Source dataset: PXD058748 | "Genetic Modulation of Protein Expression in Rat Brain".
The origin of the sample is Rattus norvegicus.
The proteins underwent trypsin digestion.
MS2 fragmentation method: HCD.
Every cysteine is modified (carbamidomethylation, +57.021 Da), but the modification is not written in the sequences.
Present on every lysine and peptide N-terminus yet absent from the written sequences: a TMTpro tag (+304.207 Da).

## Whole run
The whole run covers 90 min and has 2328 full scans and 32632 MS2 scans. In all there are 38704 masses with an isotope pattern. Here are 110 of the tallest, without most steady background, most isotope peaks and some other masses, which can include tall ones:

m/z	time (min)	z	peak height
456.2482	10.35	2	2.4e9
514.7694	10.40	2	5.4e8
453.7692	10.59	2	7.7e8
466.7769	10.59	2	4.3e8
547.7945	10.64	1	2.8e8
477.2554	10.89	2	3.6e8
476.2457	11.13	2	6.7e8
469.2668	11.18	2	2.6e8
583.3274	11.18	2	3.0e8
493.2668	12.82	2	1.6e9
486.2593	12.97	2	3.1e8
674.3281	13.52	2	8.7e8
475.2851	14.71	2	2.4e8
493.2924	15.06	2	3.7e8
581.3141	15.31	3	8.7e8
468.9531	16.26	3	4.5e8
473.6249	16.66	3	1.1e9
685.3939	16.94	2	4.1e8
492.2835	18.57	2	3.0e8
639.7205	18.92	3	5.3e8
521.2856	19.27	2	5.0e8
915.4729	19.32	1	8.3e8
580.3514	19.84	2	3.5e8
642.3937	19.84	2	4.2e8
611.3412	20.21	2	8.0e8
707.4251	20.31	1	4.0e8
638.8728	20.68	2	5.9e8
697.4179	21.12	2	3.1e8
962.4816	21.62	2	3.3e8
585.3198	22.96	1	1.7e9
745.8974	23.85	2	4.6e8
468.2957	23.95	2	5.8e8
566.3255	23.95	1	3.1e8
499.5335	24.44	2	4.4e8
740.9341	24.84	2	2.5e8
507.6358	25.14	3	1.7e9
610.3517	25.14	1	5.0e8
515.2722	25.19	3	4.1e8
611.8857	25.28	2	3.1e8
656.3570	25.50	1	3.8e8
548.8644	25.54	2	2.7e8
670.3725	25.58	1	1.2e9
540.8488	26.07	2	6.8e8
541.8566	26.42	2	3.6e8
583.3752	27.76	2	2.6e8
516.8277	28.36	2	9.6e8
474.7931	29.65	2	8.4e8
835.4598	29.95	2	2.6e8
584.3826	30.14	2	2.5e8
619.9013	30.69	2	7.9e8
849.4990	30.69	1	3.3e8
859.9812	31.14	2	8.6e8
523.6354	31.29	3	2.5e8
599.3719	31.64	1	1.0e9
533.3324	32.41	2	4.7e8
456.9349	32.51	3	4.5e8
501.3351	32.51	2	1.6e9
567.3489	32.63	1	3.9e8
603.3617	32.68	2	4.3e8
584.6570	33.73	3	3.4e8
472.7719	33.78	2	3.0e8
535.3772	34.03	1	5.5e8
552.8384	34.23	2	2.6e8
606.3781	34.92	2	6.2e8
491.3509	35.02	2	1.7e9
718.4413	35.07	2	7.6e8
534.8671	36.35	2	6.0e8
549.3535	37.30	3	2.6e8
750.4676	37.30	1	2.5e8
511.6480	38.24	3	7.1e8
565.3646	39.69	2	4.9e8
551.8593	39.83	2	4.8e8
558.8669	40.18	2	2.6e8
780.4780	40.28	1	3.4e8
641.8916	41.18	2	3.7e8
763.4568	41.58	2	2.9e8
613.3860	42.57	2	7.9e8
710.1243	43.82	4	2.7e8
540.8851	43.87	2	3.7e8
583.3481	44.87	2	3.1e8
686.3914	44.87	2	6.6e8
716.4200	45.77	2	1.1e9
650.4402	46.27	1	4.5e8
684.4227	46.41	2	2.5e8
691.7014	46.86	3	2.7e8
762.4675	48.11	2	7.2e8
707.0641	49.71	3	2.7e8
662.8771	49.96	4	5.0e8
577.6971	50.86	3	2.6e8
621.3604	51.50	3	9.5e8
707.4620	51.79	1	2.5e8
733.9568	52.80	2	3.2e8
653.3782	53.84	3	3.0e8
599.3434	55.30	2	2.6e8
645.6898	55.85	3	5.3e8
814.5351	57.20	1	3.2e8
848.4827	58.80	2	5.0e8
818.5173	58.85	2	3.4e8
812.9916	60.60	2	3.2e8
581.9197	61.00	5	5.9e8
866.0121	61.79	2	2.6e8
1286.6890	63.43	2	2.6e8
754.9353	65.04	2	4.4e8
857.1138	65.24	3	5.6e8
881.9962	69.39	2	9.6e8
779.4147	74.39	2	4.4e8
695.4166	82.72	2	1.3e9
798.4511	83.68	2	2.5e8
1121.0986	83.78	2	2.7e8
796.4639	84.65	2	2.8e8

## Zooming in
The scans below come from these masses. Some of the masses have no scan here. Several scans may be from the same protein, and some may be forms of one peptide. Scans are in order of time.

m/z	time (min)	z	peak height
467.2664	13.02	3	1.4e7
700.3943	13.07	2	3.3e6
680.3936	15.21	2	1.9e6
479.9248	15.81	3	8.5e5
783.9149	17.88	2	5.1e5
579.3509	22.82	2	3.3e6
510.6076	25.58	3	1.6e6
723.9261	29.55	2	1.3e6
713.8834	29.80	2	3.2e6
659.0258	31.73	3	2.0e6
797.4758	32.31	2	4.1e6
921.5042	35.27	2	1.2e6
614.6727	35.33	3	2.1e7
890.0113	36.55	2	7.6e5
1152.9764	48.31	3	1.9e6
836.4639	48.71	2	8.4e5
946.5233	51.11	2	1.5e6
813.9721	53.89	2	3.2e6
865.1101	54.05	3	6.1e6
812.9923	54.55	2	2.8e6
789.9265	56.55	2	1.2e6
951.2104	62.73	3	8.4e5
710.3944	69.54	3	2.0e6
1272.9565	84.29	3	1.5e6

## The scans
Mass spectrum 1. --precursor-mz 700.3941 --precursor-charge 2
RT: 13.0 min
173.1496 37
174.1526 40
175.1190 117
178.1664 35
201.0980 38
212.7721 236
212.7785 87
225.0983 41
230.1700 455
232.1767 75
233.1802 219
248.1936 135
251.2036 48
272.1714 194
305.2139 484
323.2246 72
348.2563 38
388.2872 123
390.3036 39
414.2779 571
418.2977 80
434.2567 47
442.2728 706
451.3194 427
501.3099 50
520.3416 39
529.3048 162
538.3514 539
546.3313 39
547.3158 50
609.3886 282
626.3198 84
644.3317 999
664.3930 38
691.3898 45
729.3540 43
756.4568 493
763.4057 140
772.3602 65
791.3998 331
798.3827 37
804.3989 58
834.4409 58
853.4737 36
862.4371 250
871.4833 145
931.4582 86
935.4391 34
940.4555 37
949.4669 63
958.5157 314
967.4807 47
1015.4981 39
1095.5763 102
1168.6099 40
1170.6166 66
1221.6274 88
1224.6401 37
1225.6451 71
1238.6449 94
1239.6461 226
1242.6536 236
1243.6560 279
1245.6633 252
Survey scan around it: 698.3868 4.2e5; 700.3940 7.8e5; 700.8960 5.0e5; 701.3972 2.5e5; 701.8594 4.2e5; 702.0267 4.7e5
Labelled peaks:
305.21 → cleaved tag
414.28 → a1
442.27 → b1
451.32 → y1
501.31 → a2
520.34 → y2-H2O
529.30 → b2
538.35 → y2
609.39 → y3
626.32 → b3-H2O
644.33 → b3
691.39 → prec-H2O++
756.46 → y4
763.41 → a4
791.40 → b4
834.44 → a5
853.47 → y5-H2O
862.44 → b5
871.48 → y5
931.46 → b6-H2O
949.47 → b6
958.52 → y6
Suggested sequence: HSDFASK
Chance of being right: 0.99
Could also be: nothing close
Source protein: Vitamin D-binding protein (Gc, P04276)

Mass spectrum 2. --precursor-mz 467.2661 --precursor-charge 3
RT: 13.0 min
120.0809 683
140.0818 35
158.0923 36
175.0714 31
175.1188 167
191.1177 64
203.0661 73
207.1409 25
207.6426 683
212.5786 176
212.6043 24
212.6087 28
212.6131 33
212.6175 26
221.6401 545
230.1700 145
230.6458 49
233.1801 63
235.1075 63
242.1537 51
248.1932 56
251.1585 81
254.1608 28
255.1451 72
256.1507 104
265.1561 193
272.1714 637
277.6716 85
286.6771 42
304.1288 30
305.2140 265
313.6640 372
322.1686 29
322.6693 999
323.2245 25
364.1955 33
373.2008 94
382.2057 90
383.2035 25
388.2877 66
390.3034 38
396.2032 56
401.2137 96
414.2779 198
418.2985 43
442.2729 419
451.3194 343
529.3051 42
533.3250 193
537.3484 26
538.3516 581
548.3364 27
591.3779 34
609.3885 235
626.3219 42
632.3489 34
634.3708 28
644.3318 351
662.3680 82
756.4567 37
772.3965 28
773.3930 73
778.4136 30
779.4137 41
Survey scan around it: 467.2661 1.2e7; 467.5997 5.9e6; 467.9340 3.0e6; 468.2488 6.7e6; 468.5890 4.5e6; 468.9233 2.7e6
Same neutral mass as scan 1, in a different charge state and at about the same time. Recurring here: scan 1's b1, b2, b3, y1, y2, y3 and y4.
Labelled peaks:
120.08 → Imm-F
175.07 → internal-SD-CO
203.07 → internal-SD
221.64 → b1++
256.15 → b2-H2O++
265.16 → b2++
305.21 → cleaved tag
313.66 → b3-H2O++
322.67 → b3++
396.20 → b4++
414.28 → a1
442.27 → b1
451.32 → y1
529.31 → b2
538.35 → y2
591.38 → y3-H2O
609.39 → y3
626.32 → b3-H2O
644.33 → b3
756.46 → y4
773.39 → b4-H2O
Suggested sequence: HSDFASK
Chance of being right: 0.99
Could also be: nothing close
Source protein: Vitamin D-binding protein (Gc, P04276)

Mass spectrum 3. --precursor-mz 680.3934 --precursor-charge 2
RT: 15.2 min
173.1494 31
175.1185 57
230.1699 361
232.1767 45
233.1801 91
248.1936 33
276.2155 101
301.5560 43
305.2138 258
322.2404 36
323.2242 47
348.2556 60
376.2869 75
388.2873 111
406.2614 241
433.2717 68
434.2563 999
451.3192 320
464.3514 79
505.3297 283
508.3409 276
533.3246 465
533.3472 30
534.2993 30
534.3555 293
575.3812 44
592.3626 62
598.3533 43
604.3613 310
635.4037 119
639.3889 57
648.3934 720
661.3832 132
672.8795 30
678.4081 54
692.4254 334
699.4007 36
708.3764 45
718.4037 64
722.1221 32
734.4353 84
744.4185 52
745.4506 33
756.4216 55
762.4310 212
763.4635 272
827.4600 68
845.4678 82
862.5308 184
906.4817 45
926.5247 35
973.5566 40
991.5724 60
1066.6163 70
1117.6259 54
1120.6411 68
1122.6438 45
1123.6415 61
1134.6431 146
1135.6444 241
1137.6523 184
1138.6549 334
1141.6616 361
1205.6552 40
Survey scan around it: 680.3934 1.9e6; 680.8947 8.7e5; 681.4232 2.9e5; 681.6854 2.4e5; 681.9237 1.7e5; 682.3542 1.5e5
Labelled peaks:
305.21 → cleaved tag
406.26 → a1
434.26 → b1
451.32 → y1
505.33 → a2
533.32 → b2
534.36 → y2-CH4SO
598.35 → y2
604.36 → b3
648.39 → prec-CH4SO++
692.43 → y4-CH4SO
734.44 → a5
744.42 → b5-H2O
756.42 → y4
762.43 → b5
763.46 → y5-CH4SO
827.46 → y5
845.47 → b6-CH4SO
862.53 → y6-CH4SO
926.52 → y6
Suggested sequence: EVASAM[Oxidation]K
Chance of being right: 0.60
Could also be: nothing close
Source protein: 1-aminocyclopropane-1-carboxylate synthase-like (Accs, F1LXH1), if the peptide is right

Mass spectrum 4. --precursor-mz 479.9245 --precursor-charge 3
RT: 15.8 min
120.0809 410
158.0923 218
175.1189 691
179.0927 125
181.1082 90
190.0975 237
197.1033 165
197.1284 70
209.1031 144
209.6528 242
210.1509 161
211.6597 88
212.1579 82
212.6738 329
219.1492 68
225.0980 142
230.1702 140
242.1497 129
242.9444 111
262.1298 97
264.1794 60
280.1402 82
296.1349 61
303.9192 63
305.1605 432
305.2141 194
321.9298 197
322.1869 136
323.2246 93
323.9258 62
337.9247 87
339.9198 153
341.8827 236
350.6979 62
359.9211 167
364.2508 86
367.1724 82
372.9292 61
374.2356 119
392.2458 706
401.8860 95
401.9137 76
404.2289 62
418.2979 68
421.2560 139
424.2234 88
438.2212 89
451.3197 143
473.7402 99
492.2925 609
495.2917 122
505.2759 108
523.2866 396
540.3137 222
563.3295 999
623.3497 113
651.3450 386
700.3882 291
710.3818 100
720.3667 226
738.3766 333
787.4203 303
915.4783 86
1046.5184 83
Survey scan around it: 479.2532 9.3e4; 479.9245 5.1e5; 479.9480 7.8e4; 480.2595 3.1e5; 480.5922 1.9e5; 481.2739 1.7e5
Labelled peaks:
120.08 → Imm-F
158.09 → y1-NH3
175.12 → y1
181.11 → internal-HA-CO
197.10 → internal-SH-CO
209.10 → internal-HA
225.10 → internal-SH
242.15 → internal-AAV
280.14 → internal-HAA
296.13 → internal-SHA
305.16 → y2-NH3
305.21 → cleaved tag
322.19 → y2
350.70 → y6++
364.25 → a1
367.17 → internal-SHAA
392.25 → b1
404.23 → y3-NH3
421.26 → y3
438.22 → b5++
473.74 → b6++
492.29 → y4
495.29 → a2
505.28 → b2-H2O
523.29 → b2
563.33 → y5
623.35 → a3
651.35 → b3
700.39 → y6
710.38 → a4
720.37 → b4-H2O
738.38 → b4
787.42 → y7
915.48 → y8
1046.52 → y9
Suggested sequence: SMQSHAAVFR
Chance of being right: 0.99
Could also be: nothing close
Source protein: Succinate dehydrogenase [ubiquinone] flavoprotein subunit, mitochondrial (Sdha, Q920L2)

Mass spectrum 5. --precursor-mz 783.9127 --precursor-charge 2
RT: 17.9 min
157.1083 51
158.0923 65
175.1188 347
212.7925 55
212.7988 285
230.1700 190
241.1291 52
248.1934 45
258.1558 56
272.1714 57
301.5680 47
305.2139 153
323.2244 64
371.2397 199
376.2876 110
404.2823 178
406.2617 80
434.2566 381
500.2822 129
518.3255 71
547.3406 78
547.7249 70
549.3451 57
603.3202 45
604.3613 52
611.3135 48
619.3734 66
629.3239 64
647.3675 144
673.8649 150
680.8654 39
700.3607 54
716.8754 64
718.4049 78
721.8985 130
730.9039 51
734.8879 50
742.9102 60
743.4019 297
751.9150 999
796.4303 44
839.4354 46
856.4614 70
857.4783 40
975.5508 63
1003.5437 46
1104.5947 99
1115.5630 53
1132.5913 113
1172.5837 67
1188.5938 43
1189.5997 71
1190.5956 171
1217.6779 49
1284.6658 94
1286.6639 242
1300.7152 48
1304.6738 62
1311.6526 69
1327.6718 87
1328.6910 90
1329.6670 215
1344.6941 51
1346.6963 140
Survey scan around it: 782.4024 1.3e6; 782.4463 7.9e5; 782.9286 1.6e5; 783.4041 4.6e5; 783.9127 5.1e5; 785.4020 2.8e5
Labelled peaks:
157.11 → y1-H2O
158.09 → y1-NH3
175.12 → y1
258.16 → y2-CH4SO
305.21 → cleaved tag
371.24 → y3-CH4SO
376.29 → a1
404.28 → b1
500.28 → y4-CH4SO
518.33 → b2
619.37 → a3
629.32 → y5-CH4SO
647.37 → b3
718.40 → b4
751.92 → prec-CH4SO++
856.46 → y7-CH4SO
857.48 → b5-NH3
975.55 → a6
1003.54 → b6
1104.59 → a7
1115.56 → b7-NH3
1132.59 → b7
Suggested sequence: VNEAREELM[Oxidation]R
Chance of being right: 0.99
Could also be: nothing close
Source protein: ADP-ribosylation factor 1 (Arf1, P84079) (or a close relative)

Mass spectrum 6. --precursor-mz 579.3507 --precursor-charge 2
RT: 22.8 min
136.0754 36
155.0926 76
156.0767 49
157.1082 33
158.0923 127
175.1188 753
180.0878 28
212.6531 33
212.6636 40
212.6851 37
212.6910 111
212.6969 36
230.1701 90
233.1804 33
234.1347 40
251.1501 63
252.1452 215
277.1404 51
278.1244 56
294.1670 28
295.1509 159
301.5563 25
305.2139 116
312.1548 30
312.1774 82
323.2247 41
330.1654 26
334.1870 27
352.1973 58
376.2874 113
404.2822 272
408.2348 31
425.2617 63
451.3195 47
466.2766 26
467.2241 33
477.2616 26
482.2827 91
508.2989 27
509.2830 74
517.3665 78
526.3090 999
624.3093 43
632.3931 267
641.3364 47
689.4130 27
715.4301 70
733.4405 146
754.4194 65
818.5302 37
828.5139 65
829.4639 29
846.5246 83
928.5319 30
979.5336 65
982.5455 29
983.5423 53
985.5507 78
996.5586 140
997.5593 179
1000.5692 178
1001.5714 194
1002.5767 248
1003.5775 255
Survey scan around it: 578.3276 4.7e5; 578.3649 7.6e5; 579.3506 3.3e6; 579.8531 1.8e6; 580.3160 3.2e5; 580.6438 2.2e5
Labelled peaks:
157.11 → y1-H2O
158.09 → y1-NH3
175.12 → y1
251.15 → internal-LH
294.17 → y2-H2O
295.15 → y2-NH3
305.21 → cleaved tag
312.15 → internal-IDT-H2O
312.18 → y2
330.17 → internal-IDT
334.19 → internal-TLH-H2O
352.20 → internal-TLH
376.29 → a1
404.28 → b1
408.23 → y3-NH3
425.26 → y3
467.22 → internal-DTLH
508.30 → y4-H2O
509.28 → y4-NH3
517.37 → b2
526.31 → y4
624.31 → y5-NH3
632.39 → b3
641.34 → y5
715.43 → b4-H2O
733.44 → b4
754.42 → y6
818.53 → a5
828.51 → b5-H2O
846.52 → b5
Suggested sequence: VIDTLHR
Chance of being right: 0.99
Could also be: nothing close
Source protein: Damage-control phosphatase ARMT1 (Armt1, Q6AYT5)

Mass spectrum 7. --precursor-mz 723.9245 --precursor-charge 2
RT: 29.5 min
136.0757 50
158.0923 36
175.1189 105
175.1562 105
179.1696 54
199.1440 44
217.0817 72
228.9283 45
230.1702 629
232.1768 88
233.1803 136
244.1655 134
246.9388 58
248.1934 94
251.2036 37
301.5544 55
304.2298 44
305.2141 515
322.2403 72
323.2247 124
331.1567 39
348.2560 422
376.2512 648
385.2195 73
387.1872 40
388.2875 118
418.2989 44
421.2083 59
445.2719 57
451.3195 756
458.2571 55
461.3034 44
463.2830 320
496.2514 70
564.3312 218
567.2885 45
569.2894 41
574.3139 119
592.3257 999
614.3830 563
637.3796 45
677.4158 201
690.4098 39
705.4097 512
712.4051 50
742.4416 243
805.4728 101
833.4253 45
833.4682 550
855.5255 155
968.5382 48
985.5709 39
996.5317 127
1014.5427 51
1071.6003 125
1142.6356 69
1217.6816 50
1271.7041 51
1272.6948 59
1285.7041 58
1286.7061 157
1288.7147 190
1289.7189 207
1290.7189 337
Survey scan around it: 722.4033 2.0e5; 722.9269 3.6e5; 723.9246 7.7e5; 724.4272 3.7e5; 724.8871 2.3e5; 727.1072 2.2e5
Labelled peaks:
136.08 → Imm-Y
217.08 → internal-SE
305.21 → cleaved tag
348.26 → a1
376.25 → b1
445.27 → b2-H2O
451.32 → y1
463.28 → b2
564.33 → a3
574.31 → b3-H2O
592.33 → b3
614.38 → y2
677.42 → a4
705.41 → b4
742.44 → y3
805.47 → a5
833.47 → b5
855.53 → y4
968.54 → a6
996.53 → b6
1071.60 → y6
Suggested sequence: ASEIQYK
Chance of being right: 0.99
Could also be: nothing close
Source protein: Spectrin repeat containing nuclear envelope protein 1 (Syne1, A0ABK0LEP2)

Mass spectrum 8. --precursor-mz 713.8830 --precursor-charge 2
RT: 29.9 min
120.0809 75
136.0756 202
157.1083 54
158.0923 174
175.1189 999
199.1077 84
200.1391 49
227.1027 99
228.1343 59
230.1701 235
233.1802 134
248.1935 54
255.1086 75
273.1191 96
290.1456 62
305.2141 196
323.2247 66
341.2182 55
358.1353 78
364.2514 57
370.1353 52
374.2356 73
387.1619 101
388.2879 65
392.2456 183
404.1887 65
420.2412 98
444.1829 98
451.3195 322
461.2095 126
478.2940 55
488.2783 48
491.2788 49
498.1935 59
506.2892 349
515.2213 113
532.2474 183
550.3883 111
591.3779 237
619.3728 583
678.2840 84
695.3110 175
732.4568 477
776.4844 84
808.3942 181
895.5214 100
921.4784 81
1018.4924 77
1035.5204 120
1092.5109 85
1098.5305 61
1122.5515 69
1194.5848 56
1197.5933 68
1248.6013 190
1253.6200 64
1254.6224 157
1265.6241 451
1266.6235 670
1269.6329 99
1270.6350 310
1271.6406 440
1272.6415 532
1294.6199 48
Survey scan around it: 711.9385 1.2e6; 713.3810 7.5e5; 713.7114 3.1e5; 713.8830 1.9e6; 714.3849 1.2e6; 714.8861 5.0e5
Labelled peaks:
136.08 → Imm-Y
157.11 → y1-H2O
158.09 → y1-NH3
175.12 → y1
200.14 → internal-NI-CO
228.13 → internal-NI
273.12 → y2-NH3
290.15 → y2
305.21 → cleaved tag
341.22 → internal-NIL
358.14 → internal-AGND
364.25 → a1
387.16 → y3-NH3
392.25 → b1
404.19 → y3
444.18 → y4-NH3
461.21 → y4
478.29 → a2
488.28 → b2-H2O
506.29 → b2
515.22 → y5-NH3
532.25 → y5
591.38 → a3
619.37 → b3
678.28 → y6-NH3
695.31 → y6
732.46 → b4
808.39 → y7
895.52 → b5
921.48 → y8
1018.49 → y9-NH3
1035.52 → y9
Suggested sequence: SNILYAGNDR
Chance of being right: 0.99
Could also be: nothing close
Source protein: IgLON family member 5 (Iglon5, A0ABK0LA63)

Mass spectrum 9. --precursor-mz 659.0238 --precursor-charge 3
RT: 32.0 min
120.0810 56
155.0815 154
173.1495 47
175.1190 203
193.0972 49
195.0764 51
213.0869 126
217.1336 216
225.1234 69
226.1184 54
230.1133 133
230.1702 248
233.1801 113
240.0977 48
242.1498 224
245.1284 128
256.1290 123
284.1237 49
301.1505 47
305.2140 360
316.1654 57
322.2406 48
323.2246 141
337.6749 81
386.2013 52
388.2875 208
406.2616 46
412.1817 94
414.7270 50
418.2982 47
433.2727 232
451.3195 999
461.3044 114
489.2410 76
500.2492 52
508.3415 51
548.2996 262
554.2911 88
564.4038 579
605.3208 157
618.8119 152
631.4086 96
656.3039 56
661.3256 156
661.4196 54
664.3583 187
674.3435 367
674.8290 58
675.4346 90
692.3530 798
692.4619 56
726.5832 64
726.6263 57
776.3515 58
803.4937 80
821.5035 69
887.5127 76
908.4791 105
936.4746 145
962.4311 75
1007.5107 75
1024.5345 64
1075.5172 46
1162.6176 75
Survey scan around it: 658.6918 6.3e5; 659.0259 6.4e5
Labelled peaks:
120.08 → Imm-F
217.13 → internal-PF-CO
242.15 → internal-QI
245.13 → internal-PF
305.21 → cleaved tag
316.17 → internal-PFA
433.27 → b1
451.32 → y1
548.30 → b2
564.40 → y2
605.32 → b3
664.36 → a4
674.34 → b4-H2O
675.43 → y3-NH3
692.35 → b4
692.46 → y3
803.49 → y4-H2O
821.50 → y4
908.48 → a6
936.47 → b6
1007.51 → b7
Suggested sequence: QDGSPFAM[Oxidation]EQIK
Chance of being right: 0.90
Could also be: nothing close
Source protein: 3-hydroxyisobutyryl-CoA hydrolase, mitochondrial (Hibch, Q5XIE6)

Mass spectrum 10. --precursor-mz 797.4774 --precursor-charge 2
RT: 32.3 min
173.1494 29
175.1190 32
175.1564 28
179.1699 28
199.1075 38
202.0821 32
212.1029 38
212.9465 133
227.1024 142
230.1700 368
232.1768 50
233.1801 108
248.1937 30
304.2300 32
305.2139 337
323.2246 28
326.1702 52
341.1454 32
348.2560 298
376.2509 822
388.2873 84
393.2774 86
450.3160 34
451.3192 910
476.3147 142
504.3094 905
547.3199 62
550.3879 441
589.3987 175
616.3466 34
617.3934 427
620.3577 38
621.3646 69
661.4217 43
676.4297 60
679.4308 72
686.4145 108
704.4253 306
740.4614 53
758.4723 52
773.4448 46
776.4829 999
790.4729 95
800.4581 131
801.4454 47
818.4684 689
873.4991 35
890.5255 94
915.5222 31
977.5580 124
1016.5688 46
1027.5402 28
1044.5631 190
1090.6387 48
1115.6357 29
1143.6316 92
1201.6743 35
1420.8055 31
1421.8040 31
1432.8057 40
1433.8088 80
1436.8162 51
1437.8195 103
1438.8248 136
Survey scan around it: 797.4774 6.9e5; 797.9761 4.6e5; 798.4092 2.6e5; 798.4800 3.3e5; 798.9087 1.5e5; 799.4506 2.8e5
Labelled peaks:
199.11 → internal-PE-CO
202.08 → internal-SN
212.10 → internal-NP
227.10 → internal-PE
305.21 → cleaved tag
326.17 → internal-PEV
341.15 → internal-NPE
348.26 → a1
376.25 → b1
451.32 → y1
476.31 → a2
504.31 → b2
550.39 → y2
589.40 → a3
617.39 → b3
661.42 → y3-H2O
676.43 → a4
679.43 → y3
686.41 → b4-H2O
704.43 → b4
758.47 → y4-H2O
776.48 → y4
790.47 → a5
800.46 → b5-H2O
801.45 → b5-NH3
818.47 → b5
873.50 → y5-NH3
890.53 → y5
915.52 → b6
977.56 → y6
1016.57 → a7
1027.54 → b7-NH3
1044.56 → b7
1090.64 → y7
1115.64 → a8
1143.63 → b8
1201.67 → y8-NH3
Suggested sequence: AQLSNPEVK
Chance of being right: 0.99
Could also be: nothing close
Source protein: Plexin-A1 (Plxna1, A0A8I6AGW9)

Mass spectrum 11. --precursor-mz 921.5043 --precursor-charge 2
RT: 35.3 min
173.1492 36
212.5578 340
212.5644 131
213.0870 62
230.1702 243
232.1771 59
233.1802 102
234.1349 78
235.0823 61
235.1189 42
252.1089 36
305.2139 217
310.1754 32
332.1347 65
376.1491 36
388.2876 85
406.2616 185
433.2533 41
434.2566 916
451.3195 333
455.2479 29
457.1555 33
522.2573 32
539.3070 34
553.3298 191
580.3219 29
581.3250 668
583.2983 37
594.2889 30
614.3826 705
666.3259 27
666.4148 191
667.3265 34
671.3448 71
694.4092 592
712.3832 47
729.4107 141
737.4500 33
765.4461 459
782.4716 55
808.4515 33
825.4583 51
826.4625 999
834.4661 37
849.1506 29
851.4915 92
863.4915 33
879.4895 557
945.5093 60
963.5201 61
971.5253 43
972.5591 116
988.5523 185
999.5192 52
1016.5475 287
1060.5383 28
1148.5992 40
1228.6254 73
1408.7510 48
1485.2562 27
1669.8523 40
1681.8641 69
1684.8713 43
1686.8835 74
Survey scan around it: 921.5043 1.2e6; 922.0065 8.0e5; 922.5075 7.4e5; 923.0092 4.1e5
Labelled peaks:
213.09 → internal-PD
235.12 → internal-HP
252.11 → internal-NH
305.21 → cleaved tag
376.15 → internal-PDY
406.26 → a1
434.26 → b1
451.32 → y1
553.33 → a2
581.33 → b2
614.38 → y2
666.41 → a3
694.41 → b3
712.38 → y3-NH3
729.41 → y3
737.45 → a4
765.45 → b4
808.45 → y4-H2O
826.46 → y4
851.49 → a5
879.49 → b5
945.51 → y5-H2O
963.52 → y5
988.55 → a6
999.52 → b6-NH3
1016.55 → b6
1060.54 → y6-NH3
1148.60 → y7
1228.63 → b8
1408.75 → y9
Suggested sequence: EFIANHPDYK
Chance of being right: 0.99
Could also be: nothing close
Source protein: Glutamate--cysteine ligase catalytic subunit (Gclc, P19468)

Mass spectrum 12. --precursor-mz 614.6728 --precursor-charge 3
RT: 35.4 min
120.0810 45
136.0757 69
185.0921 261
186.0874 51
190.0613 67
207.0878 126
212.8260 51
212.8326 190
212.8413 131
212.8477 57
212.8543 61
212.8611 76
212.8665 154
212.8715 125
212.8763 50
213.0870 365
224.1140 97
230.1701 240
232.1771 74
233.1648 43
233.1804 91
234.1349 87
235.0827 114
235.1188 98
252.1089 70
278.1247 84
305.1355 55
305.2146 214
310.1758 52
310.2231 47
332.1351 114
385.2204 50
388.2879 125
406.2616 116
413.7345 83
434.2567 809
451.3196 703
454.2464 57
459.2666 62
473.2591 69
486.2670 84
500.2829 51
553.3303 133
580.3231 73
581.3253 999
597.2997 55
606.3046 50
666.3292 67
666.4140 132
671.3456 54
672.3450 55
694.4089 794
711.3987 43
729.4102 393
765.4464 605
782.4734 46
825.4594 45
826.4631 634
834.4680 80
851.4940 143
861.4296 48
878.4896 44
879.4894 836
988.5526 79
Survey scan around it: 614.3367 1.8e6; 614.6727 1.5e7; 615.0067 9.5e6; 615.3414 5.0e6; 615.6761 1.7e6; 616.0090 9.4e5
Same neutral mass as scan 11, at another charge and at about the same time. The peaks in common include that scan's b1, b2, b3, b4, b5, y1, y3 and y4.
Labelled peaks:
120.08 → Imm-F
136.08 → Imm-Y
185.09 → internal-PD-CO
186.09 → internal-AN
213.09 → internal-PD
224.11 → internal-NH-CO
235.12 → internal-HP
252.11 → internal-NH
305.21 → cleaved tag
406.26 → a1
413.73 → y4++
434.26 → b1
451.32 → y1
473.26 → y5-H2O++
553.33 → a2
581.33 → b2
606.30 → b8-NH3++
666.41 → a3
694.41 → b3
711.40 → y3-H2O
729.41 → y3
765.45 → b4
826.46 → y4
851.49 → a5
879.49 → b5
Suggested sequence: EFIANHPDYK
Chance of being right: 0.99
Could also be: nothing close
Source protein: Glutamate--cysteine ligase catalytic subunit (Gclc, P19468)

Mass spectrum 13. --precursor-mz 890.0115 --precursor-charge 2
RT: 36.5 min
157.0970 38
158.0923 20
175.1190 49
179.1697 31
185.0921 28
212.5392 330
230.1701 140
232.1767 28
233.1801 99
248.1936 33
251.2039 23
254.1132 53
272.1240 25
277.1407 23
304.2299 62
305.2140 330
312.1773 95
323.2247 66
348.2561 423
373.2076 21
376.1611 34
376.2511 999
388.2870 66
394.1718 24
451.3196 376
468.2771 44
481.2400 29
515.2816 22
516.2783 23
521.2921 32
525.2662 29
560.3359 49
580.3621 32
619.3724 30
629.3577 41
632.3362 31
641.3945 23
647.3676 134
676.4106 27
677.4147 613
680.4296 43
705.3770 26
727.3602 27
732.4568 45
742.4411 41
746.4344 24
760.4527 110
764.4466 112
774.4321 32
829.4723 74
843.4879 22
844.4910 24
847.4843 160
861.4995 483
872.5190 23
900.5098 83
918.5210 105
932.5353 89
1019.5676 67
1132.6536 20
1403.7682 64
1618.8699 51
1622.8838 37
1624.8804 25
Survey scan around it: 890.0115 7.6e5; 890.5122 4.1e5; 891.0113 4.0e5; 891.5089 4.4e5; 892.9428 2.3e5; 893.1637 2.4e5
Labelled peaks:
157.10 → internal-PS-CO
185.09 → internal-PS
254.11 → internal-PSS-H2O
272.12 → internal-PSS
305.21 → cleaved tag
348.26 → a1
376.25 → b1
451.32 → y1
560.34 → b3
580.36 → y2
619.37 → a4
629.36 → b4-H2O
647.37 → b4
677.41 → y3
732.46 → a5
742.44 → b5-H2O
746.43 → y4-H2O
760.45 → b5
764.45 → y4
829.47 → b6-H2O
843.49 → y5-H2O
844.49 → y5-H2O M+1
847.48 → b6
861.50 → y5
900.51 → b7-H2O
918.52 → b7
932.54 → y6
1019.57 → y7
1132.65 → y8
1403.77 → y11
Suggested sequence: APSSLSAPSPEK
Chance of being right: 0.99
Could also be: nothing close
Source protein: Dehydrogenase/reductase 13 (Dhrs13, A0ABK0LED0)

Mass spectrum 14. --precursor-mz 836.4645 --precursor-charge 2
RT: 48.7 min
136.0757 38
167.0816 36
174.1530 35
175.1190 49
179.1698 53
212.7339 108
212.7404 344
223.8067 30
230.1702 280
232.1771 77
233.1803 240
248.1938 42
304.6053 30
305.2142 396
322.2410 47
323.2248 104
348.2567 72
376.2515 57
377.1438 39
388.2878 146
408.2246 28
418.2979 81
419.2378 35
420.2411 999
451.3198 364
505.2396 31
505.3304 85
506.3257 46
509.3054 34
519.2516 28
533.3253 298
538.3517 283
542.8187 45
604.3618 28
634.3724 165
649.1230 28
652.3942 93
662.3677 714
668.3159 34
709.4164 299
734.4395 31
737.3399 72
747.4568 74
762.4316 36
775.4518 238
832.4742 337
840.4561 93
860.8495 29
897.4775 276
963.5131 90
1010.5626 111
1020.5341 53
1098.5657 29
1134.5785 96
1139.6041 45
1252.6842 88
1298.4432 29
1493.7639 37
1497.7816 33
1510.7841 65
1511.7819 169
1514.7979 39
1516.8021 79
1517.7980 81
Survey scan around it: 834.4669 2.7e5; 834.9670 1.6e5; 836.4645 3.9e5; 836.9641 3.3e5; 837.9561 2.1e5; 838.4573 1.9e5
Labelled peaks:
305.21 → cleaved tag
420.24 → b1
451.32 → y1
505.33 → a2
533.33 → b2
538.35 → y2
634.37 → a3
652.39 → y3
662.37 → b3
709.42 → y4
747.46 → a4
775.45 → b4
832.47 → b5
840.46 → y5
897.48 → y6
963.51 → b6
1010.56 → y7
1020.53 → b7
1134.58 → b8
1139.60 → y8
1252.68 → y9
Suggested sequence: DLELGMGNSK
Chance of being right: 0.99
Could also be: nothing close
Source protein: Short transient receptor potential channel 3 (Trpc3, Q9JMI9)

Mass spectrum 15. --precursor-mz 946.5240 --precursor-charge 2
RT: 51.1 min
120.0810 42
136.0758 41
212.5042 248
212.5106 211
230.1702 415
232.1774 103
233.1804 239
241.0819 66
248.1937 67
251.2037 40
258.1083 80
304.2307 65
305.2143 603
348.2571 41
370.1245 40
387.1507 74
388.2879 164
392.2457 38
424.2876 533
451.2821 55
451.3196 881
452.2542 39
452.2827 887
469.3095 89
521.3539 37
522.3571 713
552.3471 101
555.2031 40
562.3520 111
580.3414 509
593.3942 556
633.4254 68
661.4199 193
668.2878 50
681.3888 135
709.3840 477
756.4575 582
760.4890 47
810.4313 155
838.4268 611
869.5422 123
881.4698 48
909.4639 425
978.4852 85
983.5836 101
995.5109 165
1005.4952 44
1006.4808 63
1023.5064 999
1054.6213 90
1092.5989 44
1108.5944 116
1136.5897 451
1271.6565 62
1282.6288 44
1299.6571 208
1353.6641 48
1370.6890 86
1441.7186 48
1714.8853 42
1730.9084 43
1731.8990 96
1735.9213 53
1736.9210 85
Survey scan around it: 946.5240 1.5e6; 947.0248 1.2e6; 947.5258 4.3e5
Labelled peaks:
120.08 → Imm-F
136.08 → Imm-Y
258.11 → internal-QE
305.21 → cleaved tag
387.15 → internal-QEE
424.29 → a1
451.32 → y1
452.28 → b1
522.36 → y2
552.35 → a2
580.34 → b2
593.39 → y3
681.39 → a3
709.38 → b3
756.46 → y4
810.43 → a4
838.43 → b4
869.54 → y5
881.47 → a5
909.46 → b5
983.58 → y6
995.51 → a6
1005.50 → b6-H2O
1006.48 → b6-NH3
1023.51 → b6
1054.62 → y7
1108.59 → a7
1136.59 → b7
1271.66 → a8
1282.63 → b8-NH3
1299.66 → b8
1353.66 → b9-NH3
1370.69 → b9
1441.72 → b10
Suggested sequence: FQEEANLYAAK
Chance of being right: 0.50
Could also be: FQEEANIYAAK (prob. 0.50)
Leucine and isoleucine cannot be told apart here.
Source protein: Pre B-cell leukemia transcription factor 3 (Predicted) (Pbx3, A6JUC0)

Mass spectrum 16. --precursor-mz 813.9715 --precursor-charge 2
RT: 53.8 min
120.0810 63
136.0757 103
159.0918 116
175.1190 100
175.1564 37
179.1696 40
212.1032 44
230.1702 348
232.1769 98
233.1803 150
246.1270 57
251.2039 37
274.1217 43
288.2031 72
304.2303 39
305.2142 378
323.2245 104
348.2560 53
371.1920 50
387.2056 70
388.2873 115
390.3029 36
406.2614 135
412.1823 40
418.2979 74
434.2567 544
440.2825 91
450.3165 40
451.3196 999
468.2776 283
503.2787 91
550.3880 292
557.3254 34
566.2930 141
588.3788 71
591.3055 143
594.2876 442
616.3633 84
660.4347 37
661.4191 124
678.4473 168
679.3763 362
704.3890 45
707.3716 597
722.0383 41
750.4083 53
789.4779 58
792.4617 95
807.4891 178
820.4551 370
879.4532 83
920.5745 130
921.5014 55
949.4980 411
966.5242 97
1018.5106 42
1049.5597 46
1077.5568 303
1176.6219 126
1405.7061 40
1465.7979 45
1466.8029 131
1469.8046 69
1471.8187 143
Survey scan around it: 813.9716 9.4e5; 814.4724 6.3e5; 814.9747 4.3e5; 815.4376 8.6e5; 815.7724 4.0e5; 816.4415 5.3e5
Labelled peaks:
246.13 → internal-CL-CO
274.12 → internal-CL
305.21 → cleaved tag
371.19 → internal-LEQ
387.21 → internal-CLL
406.26 → a1
434.26 → b1
451.32 → y1
550.39 → y2
566.29 → a2
594.29 → b2
660.43 → y3-H2O
661.42 → y3-NH3
678.45 → y3
679.38 → a3
707.37 → b3
789.48 → y4-H2O
792.46 → a4
807.49 → y4
820.46 → b4
920.57 → y5
921.50 → a5
949.50 → b5
1049.56 → a6
1077.56 → b6
1176.62 → b7
Suggested sequence: ECLLEQVK
Chance of being right: 0.99
Could also be: nothing close
Source protein: LRR binding FLII interacting protein 1 (Lrrfip1, A0A8I6A6Y5)

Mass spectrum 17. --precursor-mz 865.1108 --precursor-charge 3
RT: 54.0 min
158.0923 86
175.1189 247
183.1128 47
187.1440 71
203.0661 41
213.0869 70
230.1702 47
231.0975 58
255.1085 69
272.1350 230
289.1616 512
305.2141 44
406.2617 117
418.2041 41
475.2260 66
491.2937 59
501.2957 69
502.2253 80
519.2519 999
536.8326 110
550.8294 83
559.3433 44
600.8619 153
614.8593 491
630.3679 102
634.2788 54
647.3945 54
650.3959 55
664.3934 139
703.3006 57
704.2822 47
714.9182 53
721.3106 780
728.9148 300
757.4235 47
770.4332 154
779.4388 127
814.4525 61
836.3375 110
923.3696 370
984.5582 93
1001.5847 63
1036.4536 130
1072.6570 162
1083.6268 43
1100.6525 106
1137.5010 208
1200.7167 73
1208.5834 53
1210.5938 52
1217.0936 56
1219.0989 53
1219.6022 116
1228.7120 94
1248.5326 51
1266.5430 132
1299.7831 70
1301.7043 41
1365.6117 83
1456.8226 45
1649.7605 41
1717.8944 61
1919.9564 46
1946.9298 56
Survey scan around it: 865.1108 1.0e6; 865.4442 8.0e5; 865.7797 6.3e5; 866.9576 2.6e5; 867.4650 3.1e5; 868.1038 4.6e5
Labelled peaks:
158.09 → y1-NH3
175.12 → y1
203.07 → internal-SD
213.09 → internal-ET-H2O
231.10 → internal-ET
272.14 → y2-NH3
289.16 → y2
305.21 → cleaved tag
418.20 → y3
491.29 → b1
501.30 → b6++
502.23 → y4-NH3
519.25 → y4
550.83 → b7++
614.86 → b8++
630.37 → b2-NH3
634.28 → y5
647.39 → b2
664.39 → b9++
703.30 → y6-H2O
704.28 → y6-NH3
721.31 → y6
728.91 → b10++
770.43 → b11-H2O++
779.44 → b11++
814.45 → b4-NH3
836.34 → y7
923.37 → y8
984.56 → b6-NH3
1001.58 → b6
1036.45 → y9
1072.66 → a7
1083.63 → b7-NH3
1100.65 → b7
1137.50 → y10
1200.72 → a8
1228.71 → b8
1248.53 → y11-H2O
1266.54 → y11
1365.61 → y12
1456.82 → b10
1649.76 → y15
1946.93 → y18
Suggested sequence: WRPSIGVQVETISDSDTENR
Chance of being right: 0.99
Could also be: nothing close
Source protein: Disks large-associated protein 3 (Dlgap3, P97838)

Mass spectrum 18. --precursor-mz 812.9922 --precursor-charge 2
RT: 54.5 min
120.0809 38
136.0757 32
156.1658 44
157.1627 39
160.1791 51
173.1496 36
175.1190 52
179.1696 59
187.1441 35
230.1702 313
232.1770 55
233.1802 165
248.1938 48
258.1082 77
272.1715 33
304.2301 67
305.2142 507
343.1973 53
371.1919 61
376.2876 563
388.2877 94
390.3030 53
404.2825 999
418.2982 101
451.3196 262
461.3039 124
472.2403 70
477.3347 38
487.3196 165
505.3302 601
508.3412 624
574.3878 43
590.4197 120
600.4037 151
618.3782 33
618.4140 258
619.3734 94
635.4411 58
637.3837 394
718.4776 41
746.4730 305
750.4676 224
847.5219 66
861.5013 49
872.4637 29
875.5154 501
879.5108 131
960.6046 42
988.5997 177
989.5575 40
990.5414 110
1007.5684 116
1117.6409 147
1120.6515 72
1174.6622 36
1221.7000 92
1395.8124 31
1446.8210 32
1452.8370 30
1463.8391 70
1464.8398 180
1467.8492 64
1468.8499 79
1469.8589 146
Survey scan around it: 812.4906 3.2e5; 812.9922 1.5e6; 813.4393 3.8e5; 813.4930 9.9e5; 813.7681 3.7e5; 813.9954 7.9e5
Labelled peaks:
258.11 → internal-QE
305.21 → cleaved tag
343.20 → internal-TIQ
371.19 → internal-IQE
376.29 → a1
404.28 → b1
451.32 → y1
472.24 → internal-TIQE
477.33 → a2
487.32 → b2-H2O
505.33 → b2
508.34 → y2
590.42 → a3
600.40 → b3-H2O
618.41 → b3
619.37 → y3-H2O
637.38 → y3
718.48 → a4
746.47 → b4
750.47 → y4
847.52 → a5
861.50 → y5-H2O
875.52 → b5
879.51 → y5
960.60 → a6
988.60 → b6
989.56 → y6-H2O
990.54 → y6-NH3
1007.57 → y6
1117.64 → b7
1120.65 → y7
1174.66 → b8
1221.70 → y8
Suggested sequence: VTIQEIEGK
Chance of being right: 0.99
Could also be: nothing close
Source protein: Spectrin repeat containing nuclear envelope protein 1 (Syne1, A0ABK0LEP2)

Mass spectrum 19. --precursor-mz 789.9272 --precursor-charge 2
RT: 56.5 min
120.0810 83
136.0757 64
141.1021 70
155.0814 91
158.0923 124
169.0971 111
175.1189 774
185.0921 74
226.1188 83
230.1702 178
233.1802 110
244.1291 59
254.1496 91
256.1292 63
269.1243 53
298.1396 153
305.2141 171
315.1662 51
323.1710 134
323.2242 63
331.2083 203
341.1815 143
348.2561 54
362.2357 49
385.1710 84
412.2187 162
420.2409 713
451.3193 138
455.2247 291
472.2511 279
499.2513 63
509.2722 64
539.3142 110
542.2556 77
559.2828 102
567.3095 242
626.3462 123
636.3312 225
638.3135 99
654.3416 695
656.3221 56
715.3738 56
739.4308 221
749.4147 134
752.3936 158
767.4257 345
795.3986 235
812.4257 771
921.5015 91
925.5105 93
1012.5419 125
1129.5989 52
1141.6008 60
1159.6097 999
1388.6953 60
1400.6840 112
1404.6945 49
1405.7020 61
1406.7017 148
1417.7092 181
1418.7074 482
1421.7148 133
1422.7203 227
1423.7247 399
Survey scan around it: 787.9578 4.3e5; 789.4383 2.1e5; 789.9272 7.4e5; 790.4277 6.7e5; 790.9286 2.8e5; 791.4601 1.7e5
Labelled peaks:
120.08 → Imm-F
141.10 → internal-PA-CO
155.08 → internal-PG
158.09 → y1-NH3
169.10 → internal-PA
175.12 → y1
185.09 → internal-SP
226.12 → internal-GVS-H2O
244.13 → internal-GVS
254.15 → internal-PGV
256.13 → internal-SPA
298.14 → internal-PAE
305.21 → cleaved tag
341.18 → internal-PGVS
385.17 → internal-SPAE
420.24 → b1
455.22 → y4-NH3
472.25 → y4
509.27 → internal-PGVSPA
539.31 → a2
542.26 → y5-NH3
559.28 → y5
567.31 → b2
626.35 → a3
636.33 → b3-H2O
654.34 → b3
715.37 → y7
739.43 → a4
749.41 → b4-H2O
767.43 → b4
795.40 → y8-NH3
812.43 → y8
921.50 → b6
925.51 → y9
1012.54 → y10
1141.60 → y11-H2O
1159.61 → y11
Suggested sequence: DFSIPGVSPAER
Chance of being right: 0.99
Could also be: nothing close
Source protein: Acyl-CoA dehydrogenase family member 11 (Acad11, B3DMA2)

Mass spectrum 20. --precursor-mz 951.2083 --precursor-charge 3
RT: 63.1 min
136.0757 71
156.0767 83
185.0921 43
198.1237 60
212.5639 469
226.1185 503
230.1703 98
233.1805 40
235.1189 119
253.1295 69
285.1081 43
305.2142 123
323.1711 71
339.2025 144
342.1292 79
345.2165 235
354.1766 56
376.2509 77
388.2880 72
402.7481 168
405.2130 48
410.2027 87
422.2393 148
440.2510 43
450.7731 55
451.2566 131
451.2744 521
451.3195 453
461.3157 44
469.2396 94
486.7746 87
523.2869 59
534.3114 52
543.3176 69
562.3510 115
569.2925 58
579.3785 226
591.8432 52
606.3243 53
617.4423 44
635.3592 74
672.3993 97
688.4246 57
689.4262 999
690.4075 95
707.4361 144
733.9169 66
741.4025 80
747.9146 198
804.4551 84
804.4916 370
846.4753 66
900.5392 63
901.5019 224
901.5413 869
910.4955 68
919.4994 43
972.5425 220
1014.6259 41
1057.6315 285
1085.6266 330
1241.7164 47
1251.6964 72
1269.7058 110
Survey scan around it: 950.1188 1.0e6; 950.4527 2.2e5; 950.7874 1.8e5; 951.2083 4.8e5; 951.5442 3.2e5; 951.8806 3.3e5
Labelled peaks:
185.09 → internal-PS
198.12 → internal-PQ-CO
226.12 → internal-PQ
305.21 → cleaved tag
323.17 → internal-PPQ
339.20 → internal-PQL
345.22 → b3++
354.18 → internal-PQQ
402.75 → y4++
410.20 → internal-PSPQ
440.25 → internal-PQLT
451.26 → b5++
451.27 → y5++
451.32 → y1
461.32 → b1
486.77 → b6++
523.29 → internal-PSPQL
534.31 → b7-H2O++
543.32 → b7++
562.35 → y2-NH3
569.29 → internal-PQLTE
579.38 → y2
591.84 → b8++
635.36 → b9++
672.40 → b3-NH3
689.43 → b3
690.41 → y3-NH3
707.44 → y3
747.91 → b11++
804.46 → b12++
804.49 → y4
846.48 → b13-NH3++
901.50 → b5
901.54 → y5
910.50 → b14-H2O++
919.50 → b14++
972.54 → b6
1014.63 → y6
1057.63 → a7
1085.63 → b7
1241.72 → a9
1251.70 → b9-H2O
1269.71 → b9
Suggested sequence: RLDPDAIPSPQLTELPPQQK
Chance of being right: 0.99
Could also be: nothing close
Source protein: SEC24 homolog C, COPII coat complex component (Sec24c, A0A0G2K626)

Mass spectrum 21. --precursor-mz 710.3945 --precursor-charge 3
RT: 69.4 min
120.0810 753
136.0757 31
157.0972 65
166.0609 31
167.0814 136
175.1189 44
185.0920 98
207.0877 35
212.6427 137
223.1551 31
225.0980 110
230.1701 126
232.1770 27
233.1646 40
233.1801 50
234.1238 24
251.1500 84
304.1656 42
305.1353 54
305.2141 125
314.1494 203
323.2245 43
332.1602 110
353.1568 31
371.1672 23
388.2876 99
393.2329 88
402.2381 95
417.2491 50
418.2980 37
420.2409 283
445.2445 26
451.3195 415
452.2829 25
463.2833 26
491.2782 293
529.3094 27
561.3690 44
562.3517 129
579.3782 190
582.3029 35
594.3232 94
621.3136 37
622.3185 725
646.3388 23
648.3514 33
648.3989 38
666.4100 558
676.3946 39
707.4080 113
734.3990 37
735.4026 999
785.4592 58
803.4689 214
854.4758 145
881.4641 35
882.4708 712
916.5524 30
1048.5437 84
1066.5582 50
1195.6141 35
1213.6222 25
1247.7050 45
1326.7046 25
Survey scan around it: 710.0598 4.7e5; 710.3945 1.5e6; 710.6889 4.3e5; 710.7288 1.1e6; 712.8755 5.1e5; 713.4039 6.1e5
Labelled peaks:
120.08 → Imm-F
157.10 → internal-PS-CO
167.08 → internal-PS-H2O
185.09 → internal-PS
207.09 → internal-HS-H2O
223.16 → internal-IH-CO
225.10 → internal-HS
251.15 → internal-IH
305.21 → cleaved tag
314.15 → internal-FPS-H2O
332.16 → internal-FPS
353.16 → internal-HSQ
393.23 → y4-H2O++
402.24 → y4++
420.24 → b1
445.24 → internal-LFPS
451.32 → y1
463.28 → a2
491.28 → b2
561.37 → y2-H2O
562.35 → y2-NH3
579.38 → y2
582.30 → internal-PSFIH
594.32 → a3
622.32 → b3
648.40 → y3-H2O
666.41 → y3
707.41 → a4
735.40 → b4
785.46 → y4-H2O
803.47 → y4
854.48 → a5
882.47 → b5
916.55 → y5
1048.54 → b7-H2O
1066.56 → b7
1195.61 → b8-H2O
1213.62 → b8
1247.71 → y8
1326.70 → b9
Suggested sequence: DAMLFPSFIHSQK
Chance of being right: 0.99
Could also be: nothing close
Source protein: Catalase (Cat, P04762)

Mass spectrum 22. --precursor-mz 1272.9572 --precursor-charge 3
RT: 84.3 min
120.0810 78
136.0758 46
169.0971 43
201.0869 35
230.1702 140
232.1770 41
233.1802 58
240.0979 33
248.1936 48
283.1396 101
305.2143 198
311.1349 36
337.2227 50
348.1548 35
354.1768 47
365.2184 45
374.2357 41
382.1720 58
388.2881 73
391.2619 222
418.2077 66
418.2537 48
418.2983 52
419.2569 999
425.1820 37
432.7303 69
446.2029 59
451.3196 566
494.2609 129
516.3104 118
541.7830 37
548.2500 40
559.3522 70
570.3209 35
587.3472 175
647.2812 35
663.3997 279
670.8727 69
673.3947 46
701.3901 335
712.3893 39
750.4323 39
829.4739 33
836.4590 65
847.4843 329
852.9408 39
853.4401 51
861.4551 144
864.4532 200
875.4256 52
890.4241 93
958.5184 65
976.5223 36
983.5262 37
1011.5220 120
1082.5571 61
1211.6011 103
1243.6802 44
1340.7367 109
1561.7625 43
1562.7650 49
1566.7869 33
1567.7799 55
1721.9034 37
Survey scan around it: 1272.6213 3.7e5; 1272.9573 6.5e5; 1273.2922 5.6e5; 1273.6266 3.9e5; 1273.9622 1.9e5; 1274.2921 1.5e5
Labelled peaks:
120.08 → Imm-F
136.08 → Imm-Y
169.10 → internal-PA
201.09 → internal-AE
283.14 → internal-PAN
305.21 → cleaved tag
348.15 → internal-FAE
365.22 → internal-PPGI
391.26 → a1
419.26 → b1
425.18 → internal-NYF
446.20 → internal-PANY
451.32 → y1
494.26 → internal-PPGIE
516.31 → b2
559.35 → a3
570.32 → b3-NH3
587.35 → b3
663.40 → y3
670.87 → y10++
673.39 → a4
701.39 → b4
750.43 → y4
829.47 → y5-H2O
836.46 → a5
847.48 → y5
864.45 → b5
958.52 → y6-H2O
976.52 → y6
983.53 → a6
1011.52 → b6
1082.56 → b7
1211.60 → b8
1243.68 → y9
1340.74 → y10
1567.78 → b11
1721.90 → y14-CH4SO
Suggested sequence: NPANYFAEVEQMAFDPSNM[Oxidation]PPGIEPSPDK
Chance of being right: 0.50
Could also be: NPANYFAEVEQM[Oxidation]AFDPSNMPPGIEPSPDK (prob. 0.40)
The fragments leave the site open.
Source protein: Catalase (Cat, P04762)

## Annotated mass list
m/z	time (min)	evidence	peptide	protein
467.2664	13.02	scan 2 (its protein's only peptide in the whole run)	HSDFASK	Gc (rests on one peptide)
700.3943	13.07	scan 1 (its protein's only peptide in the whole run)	HSDFASK	Gc (rests on one peptide)
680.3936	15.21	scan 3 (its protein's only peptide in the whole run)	EVASAM[Oxidation]K (uncertain)	Accs, if the peptide is right (rests on one peptide)
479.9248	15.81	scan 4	SMQSHAAVFR	Sdha
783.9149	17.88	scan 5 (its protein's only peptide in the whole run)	VNEAREELM[Oxidation]R	Arf1 (or a close relative) (rests on one peptide)
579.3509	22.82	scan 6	VIDTLHR	Armt1
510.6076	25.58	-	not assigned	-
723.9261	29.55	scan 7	ASEIQYK	Syne1
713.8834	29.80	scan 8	SNILYAGNDR	Iglon5
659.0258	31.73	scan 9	QDGSPFAM[Oxidation]EQIK	Hibch
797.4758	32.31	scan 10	AQLSNPEVK	Plxna1
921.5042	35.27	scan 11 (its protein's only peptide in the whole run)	EFIANHPDYK	Gclc (rests on one peptide)
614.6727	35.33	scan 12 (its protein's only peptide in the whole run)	EFIANHPDYK	Gclc (rests on one peptide)
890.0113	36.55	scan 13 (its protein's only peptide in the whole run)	APSSLSAPSPEK	Dhrs13 (rests on one peptide)
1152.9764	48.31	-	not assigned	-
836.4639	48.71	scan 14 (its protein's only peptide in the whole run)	DLELGMGNSK	Trpc3 (rests on one peptide)
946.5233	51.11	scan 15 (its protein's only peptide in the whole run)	FQEEANLYAAK (I or L uncertain)	Pbx3 (rests on one peptide)
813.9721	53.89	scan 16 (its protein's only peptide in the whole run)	ECLLEQVK	Lrrfip1 (rests on one peptide)
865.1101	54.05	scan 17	WRPSIGVQVETISDSDTENR	Dlgap3
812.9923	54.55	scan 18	VTIQEIEGK	Syne1
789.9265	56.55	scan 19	DFSIPGVSPAER	Acad11
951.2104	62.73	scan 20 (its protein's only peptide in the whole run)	RLDPDAIPSPQLTELPPQQK	Sec24c (rests on one peptide)
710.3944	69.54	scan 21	DAMLFPSFIHSQK	Cat
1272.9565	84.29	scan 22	NPANYFAEVEQMAFDPSNM[Oxidation]PPGIEPSPDK (site uncertain)	Cat

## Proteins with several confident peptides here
- Scans 7 and 18: 2 peptides of Spectrin repeat containing nuclear envelope protein 1 (Syne1, A0ABK0LEP2). These scans cover residues 1476-1484 and 7855-7861 of its 8820 residues.
- Scans 21 and 22: 2 peptides of Catalase (Cat, P04762). These scans cover residues 157-169 and 321-349 of its 527 residues.